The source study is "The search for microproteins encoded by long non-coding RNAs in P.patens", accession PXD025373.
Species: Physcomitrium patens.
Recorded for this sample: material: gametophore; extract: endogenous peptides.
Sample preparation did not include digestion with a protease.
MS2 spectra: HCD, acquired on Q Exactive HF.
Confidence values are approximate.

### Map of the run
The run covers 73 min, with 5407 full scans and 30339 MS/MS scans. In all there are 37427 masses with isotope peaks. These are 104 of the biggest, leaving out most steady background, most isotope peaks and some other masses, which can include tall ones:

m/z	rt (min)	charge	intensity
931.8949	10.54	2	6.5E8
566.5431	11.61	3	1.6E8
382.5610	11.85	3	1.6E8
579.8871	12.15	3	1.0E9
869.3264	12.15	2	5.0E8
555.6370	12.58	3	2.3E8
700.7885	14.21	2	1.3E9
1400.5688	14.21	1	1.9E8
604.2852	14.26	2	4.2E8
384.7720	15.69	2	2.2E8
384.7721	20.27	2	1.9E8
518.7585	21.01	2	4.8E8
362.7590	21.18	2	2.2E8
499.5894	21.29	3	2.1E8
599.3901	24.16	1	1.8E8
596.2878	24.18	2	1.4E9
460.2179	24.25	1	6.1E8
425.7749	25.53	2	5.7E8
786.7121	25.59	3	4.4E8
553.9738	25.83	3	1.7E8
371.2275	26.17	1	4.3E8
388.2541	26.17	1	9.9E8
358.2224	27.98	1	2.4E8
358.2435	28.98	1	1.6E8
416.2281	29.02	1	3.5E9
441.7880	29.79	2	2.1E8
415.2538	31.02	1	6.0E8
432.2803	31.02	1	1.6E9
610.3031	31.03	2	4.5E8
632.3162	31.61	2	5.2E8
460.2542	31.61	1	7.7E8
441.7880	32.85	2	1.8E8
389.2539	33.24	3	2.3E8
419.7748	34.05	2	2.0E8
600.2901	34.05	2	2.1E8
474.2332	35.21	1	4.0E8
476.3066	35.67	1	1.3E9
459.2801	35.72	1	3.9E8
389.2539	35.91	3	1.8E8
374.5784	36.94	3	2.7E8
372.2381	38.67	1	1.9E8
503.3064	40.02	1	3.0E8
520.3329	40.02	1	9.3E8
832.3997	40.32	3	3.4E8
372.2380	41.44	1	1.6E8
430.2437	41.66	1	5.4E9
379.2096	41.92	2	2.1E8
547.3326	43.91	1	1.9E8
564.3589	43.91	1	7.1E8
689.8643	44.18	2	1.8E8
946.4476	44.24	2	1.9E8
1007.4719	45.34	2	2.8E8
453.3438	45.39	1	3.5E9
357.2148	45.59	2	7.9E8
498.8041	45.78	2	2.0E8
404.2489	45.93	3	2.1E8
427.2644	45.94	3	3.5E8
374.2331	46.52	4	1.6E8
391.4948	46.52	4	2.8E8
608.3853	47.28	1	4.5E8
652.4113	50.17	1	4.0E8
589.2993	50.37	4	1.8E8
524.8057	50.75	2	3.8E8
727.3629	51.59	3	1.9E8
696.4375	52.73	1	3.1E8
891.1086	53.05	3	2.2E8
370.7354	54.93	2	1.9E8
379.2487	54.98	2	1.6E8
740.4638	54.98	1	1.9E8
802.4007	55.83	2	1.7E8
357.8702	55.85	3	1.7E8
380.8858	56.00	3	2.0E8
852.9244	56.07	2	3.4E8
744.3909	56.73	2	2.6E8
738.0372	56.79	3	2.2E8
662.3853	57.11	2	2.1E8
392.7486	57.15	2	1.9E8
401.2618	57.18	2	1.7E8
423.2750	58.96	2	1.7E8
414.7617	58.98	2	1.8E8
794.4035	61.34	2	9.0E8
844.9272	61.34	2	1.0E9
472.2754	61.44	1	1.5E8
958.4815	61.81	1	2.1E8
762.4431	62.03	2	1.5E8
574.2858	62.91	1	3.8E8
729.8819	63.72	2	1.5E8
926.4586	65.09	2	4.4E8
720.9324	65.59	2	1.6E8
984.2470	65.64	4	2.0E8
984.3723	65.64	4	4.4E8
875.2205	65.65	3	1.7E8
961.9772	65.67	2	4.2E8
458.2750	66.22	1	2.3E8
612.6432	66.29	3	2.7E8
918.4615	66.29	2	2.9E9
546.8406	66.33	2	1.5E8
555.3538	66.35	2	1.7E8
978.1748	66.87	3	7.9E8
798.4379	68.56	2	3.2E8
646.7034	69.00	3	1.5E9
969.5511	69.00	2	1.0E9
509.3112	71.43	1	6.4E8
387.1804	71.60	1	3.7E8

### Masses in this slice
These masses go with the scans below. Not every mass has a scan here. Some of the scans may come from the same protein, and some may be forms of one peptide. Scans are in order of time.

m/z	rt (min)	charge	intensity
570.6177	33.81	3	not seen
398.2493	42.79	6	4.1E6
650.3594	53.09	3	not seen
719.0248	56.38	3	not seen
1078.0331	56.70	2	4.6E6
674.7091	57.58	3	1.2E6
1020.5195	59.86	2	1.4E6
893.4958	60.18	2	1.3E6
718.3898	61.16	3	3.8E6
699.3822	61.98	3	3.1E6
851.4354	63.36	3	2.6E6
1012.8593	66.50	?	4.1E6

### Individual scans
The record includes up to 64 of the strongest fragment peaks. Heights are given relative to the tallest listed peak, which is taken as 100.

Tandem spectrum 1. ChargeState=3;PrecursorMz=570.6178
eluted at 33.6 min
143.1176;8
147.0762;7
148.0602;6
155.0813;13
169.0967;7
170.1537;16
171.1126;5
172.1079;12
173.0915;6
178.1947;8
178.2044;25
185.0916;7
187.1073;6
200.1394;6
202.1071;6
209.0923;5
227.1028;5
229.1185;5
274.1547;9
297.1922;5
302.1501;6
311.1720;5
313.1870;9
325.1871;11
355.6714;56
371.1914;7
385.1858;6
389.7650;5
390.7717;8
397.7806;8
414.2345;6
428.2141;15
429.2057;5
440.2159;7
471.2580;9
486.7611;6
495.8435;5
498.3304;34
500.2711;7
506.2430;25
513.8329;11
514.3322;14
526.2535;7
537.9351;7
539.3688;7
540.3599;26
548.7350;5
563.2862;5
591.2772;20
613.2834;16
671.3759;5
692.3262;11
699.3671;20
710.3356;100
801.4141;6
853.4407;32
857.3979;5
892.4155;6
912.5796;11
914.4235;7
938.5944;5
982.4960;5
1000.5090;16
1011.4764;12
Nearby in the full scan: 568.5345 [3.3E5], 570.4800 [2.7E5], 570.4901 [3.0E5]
Assignment: AKDVGVEPGFPSKDYT
P(correct): 99%
Annotation:
- 710.3356: y6
- 355.6714: y6^2
- 853.4407: b9
- 506.2430: y9^2
- 591.2772: int(PSKDY)
- 699.3671: b7
- 613.2834: y5
- 1000.5090: b10
- 428.2141: int(PSKD)
- 155.0813: int(PG)
- 1011.4764: y9
- 692.3262: y6-H2O
- 313.1870: int(PSK)
- 471.2580: b5
- 526.2535: y4
- 914.4235: y8
- 371.1914: int(DVGV)
- 185.0916: int(PS)
- 302.1501: int(PGF)
- 414.2345: b4
- 200.1394: b2
- 857.3979: y7
- 209.0923: int(EP-H2O)
- 429.2057: y7^2
- 982.4960: b10-H2O
- 671.3759: a7
- 229.1185: int(VE)
- 227.1028: int(EP)

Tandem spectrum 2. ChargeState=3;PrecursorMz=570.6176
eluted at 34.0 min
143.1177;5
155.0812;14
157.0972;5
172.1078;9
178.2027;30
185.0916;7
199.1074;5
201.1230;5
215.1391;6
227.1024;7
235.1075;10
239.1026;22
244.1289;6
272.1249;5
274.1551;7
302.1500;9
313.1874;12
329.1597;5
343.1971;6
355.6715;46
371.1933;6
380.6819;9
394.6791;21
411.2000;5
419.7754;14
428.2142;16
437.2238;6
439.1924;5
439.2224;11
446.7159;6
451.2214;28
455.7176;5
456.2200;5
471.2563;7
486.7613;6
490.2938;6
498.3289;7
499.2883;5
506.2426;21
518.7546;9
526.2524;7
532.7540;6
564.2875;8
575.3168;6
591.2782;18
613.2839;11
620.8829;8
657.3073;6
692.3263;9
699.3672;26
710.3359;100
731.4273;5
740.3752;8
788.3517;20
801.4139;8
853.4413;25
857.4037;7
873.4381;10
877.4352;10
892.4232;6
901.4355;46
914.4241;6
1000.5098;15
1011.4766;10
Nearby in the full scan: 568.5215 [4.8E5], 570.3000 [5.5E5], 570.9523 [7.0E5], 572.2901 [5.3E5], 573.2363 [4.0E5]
The same precursor as scan 1 and at about the same time. The peaks in common include that scan's y4, y5, y6, y6^2, y7, y8, y9 and y9^2.
Assignment: AKDVGVEPGFPSKDYT
P(correct): 90%
Annotation:
- 710.3359: y6
- 355.6715: y6^2
- 699.3672: b7
- 853.4413: b9
- 506.2426: y9^2
- 591.2782: int(PSKDY)
- 428.2142: int(PSKD)
- 1000.5098: b10
- 313.1874: int(PSK)
- 613.2839: y5
- 1011.4766: y9
- 302.1500: int(PGF)
- 692.3263: y6-H2O
- 857.4037: y7
- 526.2524: y4
- 471.2563: b5
- 371.1933: int(DVGV)
- 343.1971: int(KDV)
- 914.4241: y8
- 199.1074: b4-NH3^2
- 272.1249: int(DVG)

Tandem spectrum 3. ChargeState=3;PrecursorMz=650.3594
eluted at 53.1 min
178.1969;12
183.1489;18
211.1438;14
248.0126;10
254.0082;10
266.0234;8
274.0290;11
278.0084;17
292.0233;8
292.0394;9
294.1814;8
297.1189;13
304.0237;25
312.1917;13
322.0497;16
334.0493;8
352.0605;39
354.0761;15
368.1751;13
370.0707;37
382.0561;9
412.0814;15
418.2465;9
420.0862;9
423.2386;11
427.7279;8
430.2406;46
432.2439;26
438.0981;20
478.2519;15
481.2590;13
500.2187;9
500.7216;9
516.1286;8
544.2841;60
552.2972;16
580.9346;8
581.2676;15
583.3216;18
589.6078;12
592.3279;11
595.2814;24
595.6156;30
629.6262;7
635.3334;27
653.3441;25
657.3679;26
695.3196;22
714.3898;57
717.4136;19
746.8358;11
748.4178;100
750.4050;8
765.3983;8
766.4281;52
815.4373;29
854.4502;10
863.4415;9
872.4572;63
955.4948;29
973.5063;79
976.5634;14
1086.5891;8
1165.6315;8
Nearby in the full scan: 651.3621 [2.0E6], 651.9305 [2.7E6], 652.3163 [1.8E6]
Assignment: MVHLATIPITGTGINPARS
P(correct): 99%
Annotation:
- 748.4178: b7-H2O
- 973.5063: y10
- 872.4572: y9
- 544.2841: y5
- 714.3898: y7
- 766.4281: b7
- 430.2406: y4
- 955.4948: y10-H2O
- 815.4373: y8
- 635.3334: b6-H2O
- 432.2439: b8^2
- 657.3679: y6
- 653.3441: b6
- 183.1489: int(IP-CO)
- 583.3216: y12-H2O^2
- 552.2972: b5
- 478.2519: y10-H2O^2
- 976.5634: b9
- 211.1438: int(IP)
- 368.1751: b3
- 481.2590: b4
- 312.1917: int(TIP)
- 423.2386: b8-H2O^2
- 592.3279: y12^2
- 854.4502: y9-H2O
- 427.7279: y9-H2O^2
- 294.1814: int(TIP-H2O)
- 1165.6315: y12-H2O
- 1086.5891: y11

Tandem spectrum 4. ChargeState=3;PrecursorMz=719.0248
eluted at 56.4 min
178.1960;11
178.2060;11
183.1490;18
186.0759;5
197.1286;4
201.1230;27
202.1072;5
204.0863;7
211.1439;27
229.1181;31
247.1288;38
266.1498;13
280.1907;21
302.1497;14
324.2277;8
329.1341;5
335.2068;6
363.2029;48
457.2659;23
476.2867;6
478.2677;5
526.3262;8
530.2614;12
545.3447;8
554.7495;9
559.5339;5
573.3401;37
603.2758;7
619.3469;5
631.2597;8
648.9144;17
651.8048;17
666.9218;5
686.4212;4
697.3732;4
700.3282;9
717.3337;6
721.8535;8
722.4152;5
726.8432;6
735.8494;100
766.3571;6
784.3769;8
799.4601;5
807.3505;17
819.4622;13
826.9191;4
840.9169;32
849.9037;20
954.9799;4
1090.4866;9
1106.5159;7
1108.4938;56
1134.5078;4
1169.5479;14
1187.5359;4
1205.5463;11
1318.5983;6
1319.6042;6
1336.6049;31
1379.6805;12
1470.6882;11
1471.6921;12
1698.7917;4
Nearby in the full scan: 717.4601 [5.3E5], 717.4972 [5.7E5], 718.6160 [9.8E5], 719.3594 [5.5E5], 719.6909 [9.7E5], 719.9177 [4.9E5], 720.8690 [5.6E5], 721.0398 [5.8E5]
Assignment: VEPGFPSKDYTDPPPAPLID
P(correct): 90%
Annotation:
- 363.2029: int(PPPA)
- 247.1288: y2
- 573.3401: int(PPPAPL)
- 1336.6049: b12
- 229.1181: b2
- 201.1230: a2
- 457.2659: y4
- 849.9037: b16^2
- 302.1497: int(PGF)
- 266.1498: int(PPA)
- 819.4622: y8
- 530.2614: b5
- 324.2277: int(PLI)
- 1319.6042: b12-H2O isotope
- 1318.5983: b12-H2O
- 717.3337: b13^2
- 476.2867: int(PPAPL)
- 722.4152: y7
- 954.9799: b18^2
- 1698.7917: b16

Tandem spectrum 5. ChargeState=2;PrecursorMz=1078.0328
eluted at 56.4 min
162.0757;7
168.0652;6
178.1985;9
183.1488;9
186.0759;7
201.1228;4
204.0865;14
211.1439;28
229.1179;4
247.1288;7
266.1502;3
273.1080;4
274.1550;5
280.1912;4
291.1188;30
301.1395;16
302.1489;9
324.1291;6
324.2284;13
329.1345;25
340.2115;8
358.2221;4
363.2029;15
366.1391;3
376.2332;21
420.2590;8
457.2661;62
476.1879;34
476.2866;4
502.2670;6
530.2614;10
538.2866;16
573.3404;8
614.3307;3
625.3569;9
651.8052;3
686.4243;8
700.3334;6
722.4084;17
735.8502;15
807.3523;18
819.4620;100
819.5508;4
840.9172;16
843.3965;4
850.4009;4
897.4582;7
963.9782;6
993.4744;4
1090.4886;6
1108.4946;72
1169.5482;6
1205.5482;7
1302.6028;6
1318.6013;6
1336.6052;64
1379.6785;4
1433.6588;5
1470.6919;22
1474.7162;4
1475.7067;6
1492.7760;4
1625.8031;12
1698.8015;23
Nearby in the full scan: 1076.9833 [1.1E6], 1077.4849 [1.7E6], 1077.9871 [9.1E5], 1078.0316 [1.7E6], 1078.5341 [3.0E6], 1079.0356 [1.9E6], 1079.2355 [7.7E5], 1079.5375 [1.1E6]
Same neutral mass as scan 4, in a different charge state and at about the same time. Shared peaks include that scan's b2, b5, b12, b16, y2, y4, y7 and y8.
Assignment: VEPGFPSKDYTDPPPAPLID
P(correct): 90%
Annotation:
- 819.4620: y8
- 1336.6052: b12
- 457.2661: y4
- 1698.8015: b16
- 722.4084: y7
- 363.2029: int(PPPA)
- 324.2284: int(PLI)
- 1625.8031: y15
- 530.2614: b5
- 625.3569: y6
- 302.1489: int(PGF)
- 573.3404: int(PPPAPL)
- 247.1288: y2
- 502.2670: a5
- 1318.6013: b12-H2O
- 963.9782: y18^2
- 1433.6588: b13
- 229.1179: b2
- 476.2866: int(PPAPL)
- 201.1228: a2
- 614.3307: int(PGFPSK)
- 266.1502: int(PPA)

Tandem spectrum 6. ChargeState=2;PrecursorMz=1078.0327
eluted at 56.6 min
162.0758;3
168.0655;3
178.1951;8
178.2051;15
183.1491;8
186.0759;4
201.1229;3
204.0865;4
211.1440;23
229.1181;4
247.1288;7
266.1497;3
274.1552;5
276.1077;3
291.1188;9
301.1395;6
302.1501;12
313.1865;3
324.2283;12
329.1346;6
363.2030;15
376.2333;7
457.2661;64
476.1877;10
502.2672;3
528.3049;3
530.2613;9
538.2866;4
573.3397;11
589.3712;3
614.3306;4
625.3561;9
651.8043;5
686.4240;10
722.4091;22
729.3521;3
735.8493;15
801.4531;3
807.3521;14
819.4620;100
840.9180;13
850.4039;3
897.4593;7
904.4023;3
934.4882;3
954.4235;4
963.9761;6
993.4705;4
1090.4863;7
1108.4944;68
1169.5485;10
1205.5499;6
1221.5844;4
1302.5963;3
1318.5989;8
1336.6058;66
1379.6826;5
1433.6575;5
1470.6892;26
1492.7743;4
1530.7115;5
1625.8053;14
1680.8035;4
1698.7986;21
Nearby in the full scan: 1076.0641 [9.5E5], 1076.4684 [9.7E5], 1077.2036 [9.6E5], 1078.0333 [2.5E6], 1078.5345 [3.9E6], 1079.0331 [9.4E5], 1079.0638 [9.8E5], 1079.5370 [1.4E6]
Same precursor as scan 5 and at about the same time. Shared peaks include that scan's b16, y2, y4, y6, y7, y8, y15 and y18^2.
Assignment: VEPGFPSKDYTDPPPAPLID
P(correct): 90%
Annotation:
- 819.4620: y8
- 1336.6058: b12
- 457.2661: y4
- 211.1440: int(PL)
- 722.4091: y7
- 1698.7986: b16
- 363.2030: int(PPPA)
- 1625.8053: y15
- 324.2283: int(PLI)
- 302.1501: int(PGF)
- 573.3397: int(PPPAPL)
- 625.3561: y6
- 530.2613: b5
- 1318.5989: b12-H2O
- 183.1491: int(PL-CO)
- 247.1288: y2
- 963.9761: y18^2
- 1530.7115: b14
- 1433.6575: b13
- 1221.5844: b11
- 229.1181: b2
- 614.3306: int(PGFPSK)
- 1680.8035: b16-H2O
- 313.1865: int(PSK)
- 801.4531: y8-H2O
- 201.1229: a2
- 266.1497: int(PPA)
- 502.2672: a5
- 589.3712: int(PPAPLI)
- 934.4882: y9
- 528.3049: y5

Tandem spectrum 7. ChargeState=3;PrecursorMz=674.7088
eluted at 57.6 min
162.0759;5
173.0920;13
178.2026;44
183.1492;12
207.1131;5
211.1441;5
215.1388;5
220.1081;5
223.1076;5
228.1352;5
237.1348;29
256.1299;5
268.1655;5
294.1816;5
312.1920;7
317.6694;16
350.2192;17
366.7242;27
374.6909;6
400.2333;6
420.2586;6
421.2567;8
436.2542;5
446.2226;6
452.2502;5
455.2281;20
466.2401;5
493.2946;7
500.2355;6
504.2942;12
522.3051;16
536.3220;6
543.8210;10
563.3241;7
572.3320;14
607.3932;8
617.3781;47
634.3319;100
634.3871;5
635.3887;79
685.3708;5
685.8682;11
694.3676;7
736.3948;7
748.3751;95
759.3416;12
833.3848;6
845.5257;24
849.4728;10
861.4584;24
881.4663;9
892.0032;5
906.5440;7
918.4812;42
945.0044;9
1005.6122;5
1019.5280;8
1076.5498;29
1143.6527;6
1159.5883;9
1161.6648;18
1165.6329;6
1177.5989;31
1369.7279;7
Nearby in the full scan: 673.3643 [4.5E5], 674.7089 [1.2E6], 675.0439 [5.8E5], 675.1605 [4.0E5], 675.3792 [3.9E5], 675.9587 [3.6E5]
Assignment: VHLATIPITGTGINPARSFG
P(correct): 99%
Annotation:
- 634.3319: y6
- 748.3751: y7
- 635.3887: b6
- 617.3781: b6-H2O
- 918.4812: y9
- 1177.5989: y12
- 1076.5498: y11
- 237.1348: b2
- 366.7242: b7^2
- 861.4584: y8
- 845.5257: b8
- 1161.6648: b12
- 350.2192: b3
- 522.3051: b5
- 317.6694: y6^2
- 572.3320: b12-H2O^2
- 173.0920: int(AT)
- 504.2942: b5-H2O
- 183.1492: int(IP-CO)
- 543.8210: b11-H2O^2
- 1159.5883: y12-H2O
- 421.2567: b4
- 1019.5280: y10
- 607.3932: a6
- 493.2946: b10-H2O^2
- 1369.7279: y14-H2O
- 694.3676: y14^2
- 312.1920: int(TIP)
- 1143.6527: b12-H2O
- 374.6909: y7^2
- 466.2401: y4
- 215.1388: int(TI)
- 294.1816: int(TIP-H2O)
- 223.1076: y2
- 892.0032: b18-NH3^2
- 685.3708: y14-H2O^2
- 211.1441: int(IP)
- 228.1352: int(IN)

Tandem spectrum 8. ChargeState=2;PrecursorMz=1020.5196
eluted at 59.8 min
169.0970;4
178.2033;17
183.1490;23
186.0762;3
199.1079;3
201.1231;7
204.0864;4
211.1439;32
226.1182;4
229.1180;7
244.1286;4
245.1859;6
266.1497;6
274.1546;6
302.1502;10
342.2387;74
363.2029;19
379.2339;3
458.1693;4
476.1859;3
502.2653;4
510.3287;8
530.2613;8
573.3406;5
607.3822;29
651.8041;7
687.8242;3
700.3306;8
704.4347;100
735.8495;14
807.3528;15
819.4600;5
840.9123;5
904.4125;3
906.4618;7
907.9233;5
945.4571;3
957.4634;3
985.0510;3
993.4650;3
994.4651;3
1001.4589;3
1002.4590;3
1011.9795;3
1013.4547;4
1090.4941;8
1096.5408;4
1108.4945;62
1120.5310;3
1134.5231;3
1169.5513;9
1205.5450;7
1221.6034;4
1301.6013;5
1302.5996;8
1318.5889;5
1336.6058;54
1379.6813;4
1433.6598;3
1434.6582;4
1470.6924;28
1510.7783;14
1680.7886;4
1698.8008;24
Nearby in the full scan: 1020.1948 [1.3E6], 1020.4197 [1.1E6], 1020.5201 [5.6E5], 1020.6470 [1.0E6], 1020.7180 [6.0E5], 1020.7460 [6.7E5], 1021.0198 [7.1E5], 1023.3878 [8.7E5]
Against scan 6, this peptide measures about 115.03 Da lighter. Shared peaks include scan 6's b2, b5, b12, b13 and b16. Shifted by that mass: that scan's y4 to 342.2387 (y3 here), y6 to 510.3287 (y5 here), y7 to 607.3822 (y6 here), y8 to 704.4347 (y7 here), y9 to 819.4600 (y8 here).
Assignment: VEPGFPSKDYTDPPPAPLI
P(correct): 99%
Annotation:
- 704.4347: y7
- 342.2387: y3
- 1336.6058: b12
- 211.1439: int(PL)
- 607.3822: y6
- 1698.8008: b16
- 183.1490: int(PL-CO)
- 363.2029: int(PPPA)
- 1510.7783: y14
- 302.1502: int(PGF)
- 510.3287: y5
- 530.2613: b5
- 229.1180: b2
- 201.1231: a2
- 906.4618: y17^2
- 245.1859: y2
- 266.1497: int(PPA)
- 1318.5889: b12-H2O
- 573.3406: int(PPPAPL)
- 819.4600: y8
- 244.1286: int(KD)
- 502.2653: a5
- 169.0970: int(PA)
- 1434.6582: b13 isotope
- 1680.7886: b16-H2O
- 379.2339: int(PAPL)
- 1433.6598: b13
- 957.4634: b9
- 1120.5310: b10

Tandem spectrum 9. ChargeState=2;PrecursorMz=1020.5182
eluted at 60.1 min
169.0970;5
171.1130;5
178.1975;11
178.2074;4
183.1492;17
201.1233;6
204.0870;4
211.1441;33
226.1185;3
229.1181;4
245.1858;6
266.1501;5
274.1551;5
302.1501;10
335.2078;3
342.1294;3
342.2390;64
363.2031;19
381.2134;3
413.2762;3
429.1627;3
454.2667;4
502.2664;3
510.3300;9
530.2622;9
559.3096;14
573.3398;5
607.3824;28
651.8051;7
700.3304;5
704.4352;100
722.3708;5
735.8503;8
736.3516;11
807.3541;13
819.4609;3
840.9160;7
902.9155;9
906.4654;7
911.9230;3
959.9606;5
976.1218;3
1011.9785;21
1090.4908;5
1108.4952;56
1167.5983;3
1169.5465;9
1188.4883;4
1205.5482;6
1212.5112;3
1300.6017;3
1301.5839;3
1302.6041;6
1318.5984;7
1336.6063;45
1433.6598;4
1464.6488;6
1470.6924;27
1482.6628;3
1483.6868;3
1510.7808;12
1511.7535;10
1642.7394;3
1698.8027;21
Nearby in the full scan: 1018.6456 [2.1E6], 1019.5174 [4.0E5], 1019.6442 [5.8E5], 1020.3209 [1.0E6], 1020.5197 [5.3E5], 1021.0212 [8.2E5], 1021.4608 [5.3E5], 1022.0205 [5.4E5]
Same precursor as scan 8 and at about the same time. Recurring here: scan 8's y2, y3, y5, y6, y7, y8, y14 and y17^2.
Assignment: VEPGFPSKDYTDPPPAPLI
P(correct): 99%
Annotation:
- 704.4352: y7
- 342.2390: y3
- 1336.6063: b12
- 211.1441: int(PL)
- 607.3824: y6
- 1698.8027: b16
- 363.2031: int(PPPA)
- 183.1492: int(PL-CO)
- 1510.7808: y14
- 302.1501: int(PGF)
- 530.2622: b5
- 510.3300: y5
- 906.4654: y17^2
- 1318.5984: b12-H2O
- 201.1233: a2
- 245.1858: y2
- 266.1501: int(PPA)
- 573.3398: int(PPPAPL)
- 169.0970: int(PA)
- 1433.6598: b13
- 229.1181: b2
- 819.4609: y8
- 502.2664: a5
- 413.2762: y4

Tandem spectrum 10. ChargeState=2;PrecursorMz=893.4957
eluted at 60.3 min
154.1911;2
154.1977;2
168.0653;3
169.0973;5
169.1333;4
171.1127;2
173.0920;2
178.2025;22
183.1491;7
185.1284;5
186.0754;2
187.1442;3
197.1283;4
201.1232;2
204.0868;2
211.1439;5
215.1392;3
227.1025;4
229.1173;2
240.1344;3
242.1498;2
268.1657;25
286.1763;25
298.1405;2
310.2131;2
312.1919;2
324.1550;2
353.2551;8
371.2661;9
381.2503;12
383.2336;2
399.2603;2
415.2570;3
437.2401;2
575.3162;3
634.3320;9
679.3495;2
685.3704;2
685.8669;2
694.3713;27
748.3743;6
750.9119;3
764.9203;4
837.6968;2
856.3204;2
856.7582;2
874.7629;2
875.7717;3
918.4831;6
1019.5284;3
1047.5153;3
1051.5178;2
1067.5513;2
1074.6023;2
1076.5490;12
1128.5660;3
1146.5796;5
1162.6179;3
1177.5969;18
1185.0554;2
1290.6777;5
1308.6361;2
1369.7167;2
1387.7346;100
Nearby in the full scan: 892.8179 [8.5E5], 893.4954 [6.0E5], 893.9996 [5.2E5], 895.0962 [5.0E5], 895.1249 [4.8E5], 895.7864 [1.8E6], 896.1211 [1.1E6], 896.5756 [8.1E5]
Relative to scan 7, the neutral mass is about 236.13 Da lighter. The peaks in common include that scan's y6, y7, y9, y10, y11, y12 and y14^2. Shifted by that mass: that scan's b4 to 185.1284 (b2 here), b5 to 286.1763 (b3 here), b6 to 399.2603 (b4 here).
Assignment: LATIPITGTGINPARSFG
P(correct): 99%
Annotation:
- 1387.7346: y14
- 694.3713: y14^2
- 268.1657: b3-H2O
- 286.1763: b3
- 1177.5969: y12
- 1076.5490: y11
- 381.2503: b4-H2O
- 371.2661: a4
- 634.3320: y6
- 183.1491: int(IP-CO)
- 748.3743: y7
- 918.4831: y9
- 1290.6777: y13
- 211.1439: int(IP)
- 185.1284: b2
- 169.0973: int(PA)
- 197.1283: int(TI-H2O)
- 187.1442: int(TI-CO)
- 750.9119: y15^2
- 1019.5284: y10
- 215.1392: int(TI)
- 399.2603: b4
- 685.8669: y14-H2O^2 isotope
- 171.1127: int(GI)
- 312.1919: int(TIP)
- 685.3704: y14-H2O^2
- 173.0920: int(AT)
- 1369.7167: y14-H2O

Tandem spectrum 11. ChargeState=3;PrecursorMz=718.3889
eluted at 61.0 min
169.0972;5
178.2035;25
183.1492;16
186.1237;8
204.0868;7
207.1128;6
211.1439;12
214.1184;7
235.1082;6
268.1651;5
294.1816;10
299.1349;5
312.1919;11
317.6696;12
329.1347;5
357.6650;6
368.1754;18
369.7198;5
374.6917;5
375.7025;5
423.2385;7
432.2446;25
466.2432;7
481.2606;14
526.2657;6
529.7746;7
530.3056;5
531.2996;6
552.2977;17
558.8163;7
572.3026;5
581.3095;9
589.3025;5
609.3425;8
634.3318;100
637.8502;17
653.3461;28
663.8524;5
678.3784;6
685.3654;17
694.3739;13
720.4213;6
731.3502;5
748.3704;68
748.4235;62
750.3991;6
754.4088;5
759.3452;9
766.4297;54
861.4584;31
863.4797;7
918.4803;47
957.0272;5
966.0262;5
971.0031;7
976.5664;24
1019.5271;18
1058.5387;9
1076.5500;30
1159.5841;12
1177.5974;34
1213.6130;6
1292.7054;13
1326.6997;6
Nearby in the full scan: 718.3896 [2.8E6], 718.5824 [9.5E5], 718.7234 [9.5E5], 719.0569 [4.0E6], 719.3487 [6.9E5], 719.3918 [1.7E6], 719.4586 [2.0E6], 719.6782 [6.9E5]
Against scan 7, this peptide measures about 131.04 Da heavier. The peaks in common include scan 7's y7, y7^2, y8, y9, y10, y11, y12 and y14^2. Shifted by that mass: scan 7's b2 to 368.1754 (b3 here), b3 to 481.2606 (b4 here), b4 to 552.2977 (b5 here), b5 to 653.3461 (b6 here), b6 to 766.4297 (b7 here).
Assignment: MVHLATIPITGTGINPARSFG
P(correct): 99%
Annotation:
- 634.3318: y6
- 748.3704: y7
- 748.4235: b7-H2O
- 766.4297: b7
- 918.4803: y9
- 1177.5974: y12
- 861.4584: y8
- 1076.5500: y11
- 653.3461: b6
- 432.2446: b8^2
- 976.5664: b9
- 1019.5271: y10
- 368.1754: b3
- 685.3654: y14-H2O^2
- 637.8502: b13-H2O^2
- 552.2977: b5
- 183.1492: int(IP-CO)
- 481.2606: b4
- 1292.7054: b13
- 694.3739: y14^2
- 211.1439: int(IP)
- 1159.5841: y12-H2O
- 317.6696: y6^2
- 312.1919: int(TIP)
- 294.1816: int(TIP-H2O)
- 1058.5387: y11-H2O
- 609.3425: b12-H2O^2
- 466.2432: y4
- 863.4797: b8
- 423.2385: b8-H2O^2
- 558.8163: b11-H2O^2
- 529.7746: y11-H2O^2
- 235.1082: int(SF)
- 207.1128: int(SF-CO)
- 957.0272: b19-H2O^2
- 589.3025: y12^2
- 966.0262: b19^2
- 169.0972: int(PA)
- 731.3502: y7-NH3
- 530.3056: b10-H2O^2
- 374.6917: y7^2

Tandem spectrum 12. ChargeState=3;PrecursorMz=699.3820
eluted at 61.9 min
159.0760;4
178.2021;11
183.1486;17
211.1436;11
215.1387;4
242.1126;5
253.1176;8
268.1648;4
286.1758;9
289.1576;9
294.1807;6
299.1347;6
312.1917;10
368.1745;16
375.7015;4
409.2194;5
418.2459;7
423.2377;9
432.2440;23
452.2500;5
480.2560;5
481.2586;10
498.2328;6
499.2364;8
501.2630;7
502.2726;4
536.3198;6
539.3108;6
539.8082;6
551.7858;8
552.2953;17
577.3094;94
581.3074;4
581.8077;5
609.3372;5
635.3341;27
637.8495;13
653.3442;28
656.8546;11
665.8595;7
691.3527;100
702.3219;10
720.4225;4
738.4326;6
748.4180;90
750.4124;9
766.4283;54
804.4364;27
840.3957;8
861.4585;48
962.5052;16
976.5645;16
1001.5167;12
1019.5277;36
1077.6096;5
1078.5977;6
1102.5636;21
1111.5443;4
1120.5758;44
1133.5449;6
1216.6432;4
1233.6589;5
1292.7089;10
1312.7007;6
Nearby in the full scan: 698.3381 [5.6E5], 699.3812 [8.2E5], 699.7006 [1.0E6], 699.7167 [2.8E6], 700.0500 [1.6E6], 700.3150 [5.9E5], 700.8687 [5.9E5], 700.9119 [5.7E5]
Against scan 11, the neutral mass is about 57.02 Da lighter. Shared peaks include that scan's b3, b4, b5, b6, b7, b8^2, b9 and b13. Shifted by that mass, divided by the ion's charge: scan 11's y4 to 409.2194 (y3 here), y6 to 577.3094 (y5 here), y6^2 to 289.1576 (y5^2 here), y7 to 691.3527 (y6 here), y8 to 804.4364 (y7 here).
Assignment: MVHLATIPITGTGINPARSF
P(correct): 99%
Annotation:
- 691.3527: y6
- 577.3094: y5
- 748.4180: b7-H2O
- 766.4283: b7
- 861.4585: y8
- 1120.5758: y11
- 1019.5277: y10
- 653.3442: b6
- 635.3341: b6-H2O
- 804.4364: y7
- 432.2440: b8^2
- 1102.5636: y11-H2O
- 183.1486: int(IP-CO)
- 552.2953: b5
- 976.5645: b9
- 368.1745: b3
- 962.5052: y9
- 637.8495: b13-H2O^2
- 1001.5167: y10-H2O
- 211.1436: int(IP)
- 656.8546: y13-H2O^2
- 481.2586: b4
- 1292.7089: b13
- 312.1917: int(TIP)
- 423.2377: b8-H2O^2
- 289.1576: y5^2
- 286.1758: int(LAT)
- 253.1176: y2
- 551.7858: y11-H2O^2
- 665.8595: y13^2
- 501.2630: y10-H2O^2
- 738.4326: a7
- 294.1807: int(TIP-H2O)
- 539.8082: b10^2 isotope
- 539.3108: b10^2
- 1312.7007: y13-H2O
- 480.2560: y4
- 409.2194: y3
- 1077.6096: b10
- 1233.6589: y12
- 609.3372: b12-H2O^2
- 268.1648: int(LAT-H2O)
- 1216.6432: y12-NH3
- 159.0760: int(TG)
- 215.1387: int(TI)

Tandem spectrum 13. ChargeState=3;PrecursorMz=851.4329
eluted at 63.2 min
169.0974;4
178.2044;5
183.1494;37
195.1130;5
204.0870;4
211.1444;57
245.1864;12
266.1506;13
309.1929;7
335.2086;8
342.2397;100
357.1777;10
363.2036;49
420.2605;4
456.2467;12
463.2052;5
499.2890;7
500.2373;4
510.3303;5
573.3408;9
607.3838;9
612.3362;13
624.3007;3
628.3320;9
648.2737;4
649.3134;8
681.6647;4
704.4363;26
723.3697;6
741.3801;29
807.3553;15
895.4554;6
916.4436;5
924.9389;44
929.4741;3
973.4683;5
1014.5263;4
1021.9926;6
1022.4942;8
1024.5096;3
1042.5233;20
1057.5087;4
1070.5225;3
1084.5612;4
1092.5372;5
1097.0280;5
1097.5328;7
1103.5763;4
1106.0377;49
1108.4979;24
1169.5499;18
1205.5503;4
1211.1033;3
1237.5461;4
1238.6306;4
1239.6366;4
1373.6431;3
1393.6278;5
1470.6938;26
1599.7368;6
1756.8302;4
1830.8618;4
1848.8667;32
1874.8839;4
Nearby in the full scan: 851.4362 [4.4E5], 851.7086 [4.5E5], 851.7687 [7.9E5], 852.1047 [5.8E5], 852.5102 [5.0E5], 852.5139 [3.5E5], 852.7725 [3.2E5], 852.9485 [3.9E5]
Compared with scan 8, this peptide measures about 512.25 Da heavier. Recurring here: that scan's y2, y3, y5, y6 and y7. Shifted by that mass: scan 8's b2 to 741.3801 (b7 here), b5 to 1042.5233 (b10 here), b12 to 1848.8667 (b17 here).
Assignment: (ac)-AKDVGVEPGFPSKDYTDPPPAPLI
P(correct): 99%
Annotation:
- 342.2397: y3
- 211.1444: int(PL)
- 363.2036: int(PPPA)
- 1106.0377: b21^2
- 924.9389: b17^2
- 183.1494: int(PL-CO)
- 1848.8667: b17
- 741.3801: b7
- 704.4363: y7
- 1042.5233: b10
- 612.3362: b6
- 266.1506: int(PPA)
- 456.2467: b4
- 245.1864: y2
- 357.1777: b3
- 607.3838: y6
- 573.3408: int(PPPAPL)
- 1022.4942: b19^2 isotope
- 1097.5328: b21-NH3^2
- 723.3697: b7-H2O
- 895.4554: b9
- 1021.9926: b19^2
- 973.4683: b18^2
- 510.3303: y5
- 1097.0280: b21-H2O^2
- 195.1130: int(PP)
- 169.0974: int(PA)
- 1830.8618: b17-H2O
- 1014.5263: a10
- 1211.1033: b23^2
- 1070.5225: b20^2
- 1024.5096: b10-H2O

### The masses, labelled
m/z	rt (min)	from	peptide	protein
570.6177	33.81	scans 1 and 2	AKDVGVEPGFPSKDYT	Aquaporin PIP 2 (Q5QHR1)
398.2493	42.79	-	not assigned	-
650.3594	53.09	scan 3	MVHLATIPITGTGINPARS	Aquaporin PIP 2 (Q5QHR1)
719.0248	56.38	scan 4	VEPGFPSKDYTDPPPAPLID	Aquaporin PIP 2 (Q5QHR1)
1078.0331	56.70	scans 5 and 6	VEPGFPSKDYTDPPPAPLID	Aquaporin PIP 2 (Q5QHR1)
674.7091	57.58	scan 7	VHLATIPITGTGINPARSFG	Aquaporin PIP 2 (Q5QHR1)
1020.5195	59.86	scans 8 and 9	VEPGFPSKDYTDPPPAPLI	Aquaporin PIP 2 (Q5QHR1)
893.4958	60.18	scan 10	LATIPITGTGINPARSFG	Aquaporin PIP 2 (Q5QHR1)
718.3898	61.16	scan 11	MVHLATIPITGTGINPARSFG	Aquaporin PIP 2 (Q5QHR1)
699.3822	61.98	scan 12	MVHLATIPITGTGINPARSF	Aquaporin PIP 2 (Q5QHR1)
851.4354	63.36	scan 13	(ac)-AKDVGVEPGFPSKDYTDPPPAPLI	Aquaporin PIP 2 (Q5QHR1)
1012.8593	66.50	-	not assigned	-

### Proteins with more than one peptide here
- Scans 1, 2, 3, 4, 5, 6, 7, 8, 9, 10, 11, 12 and 13: 9 peptides of Aquaporin PIP 2 (Q5QHR1). These scans cover residues 2-26 and 205-225 of its 279 residues.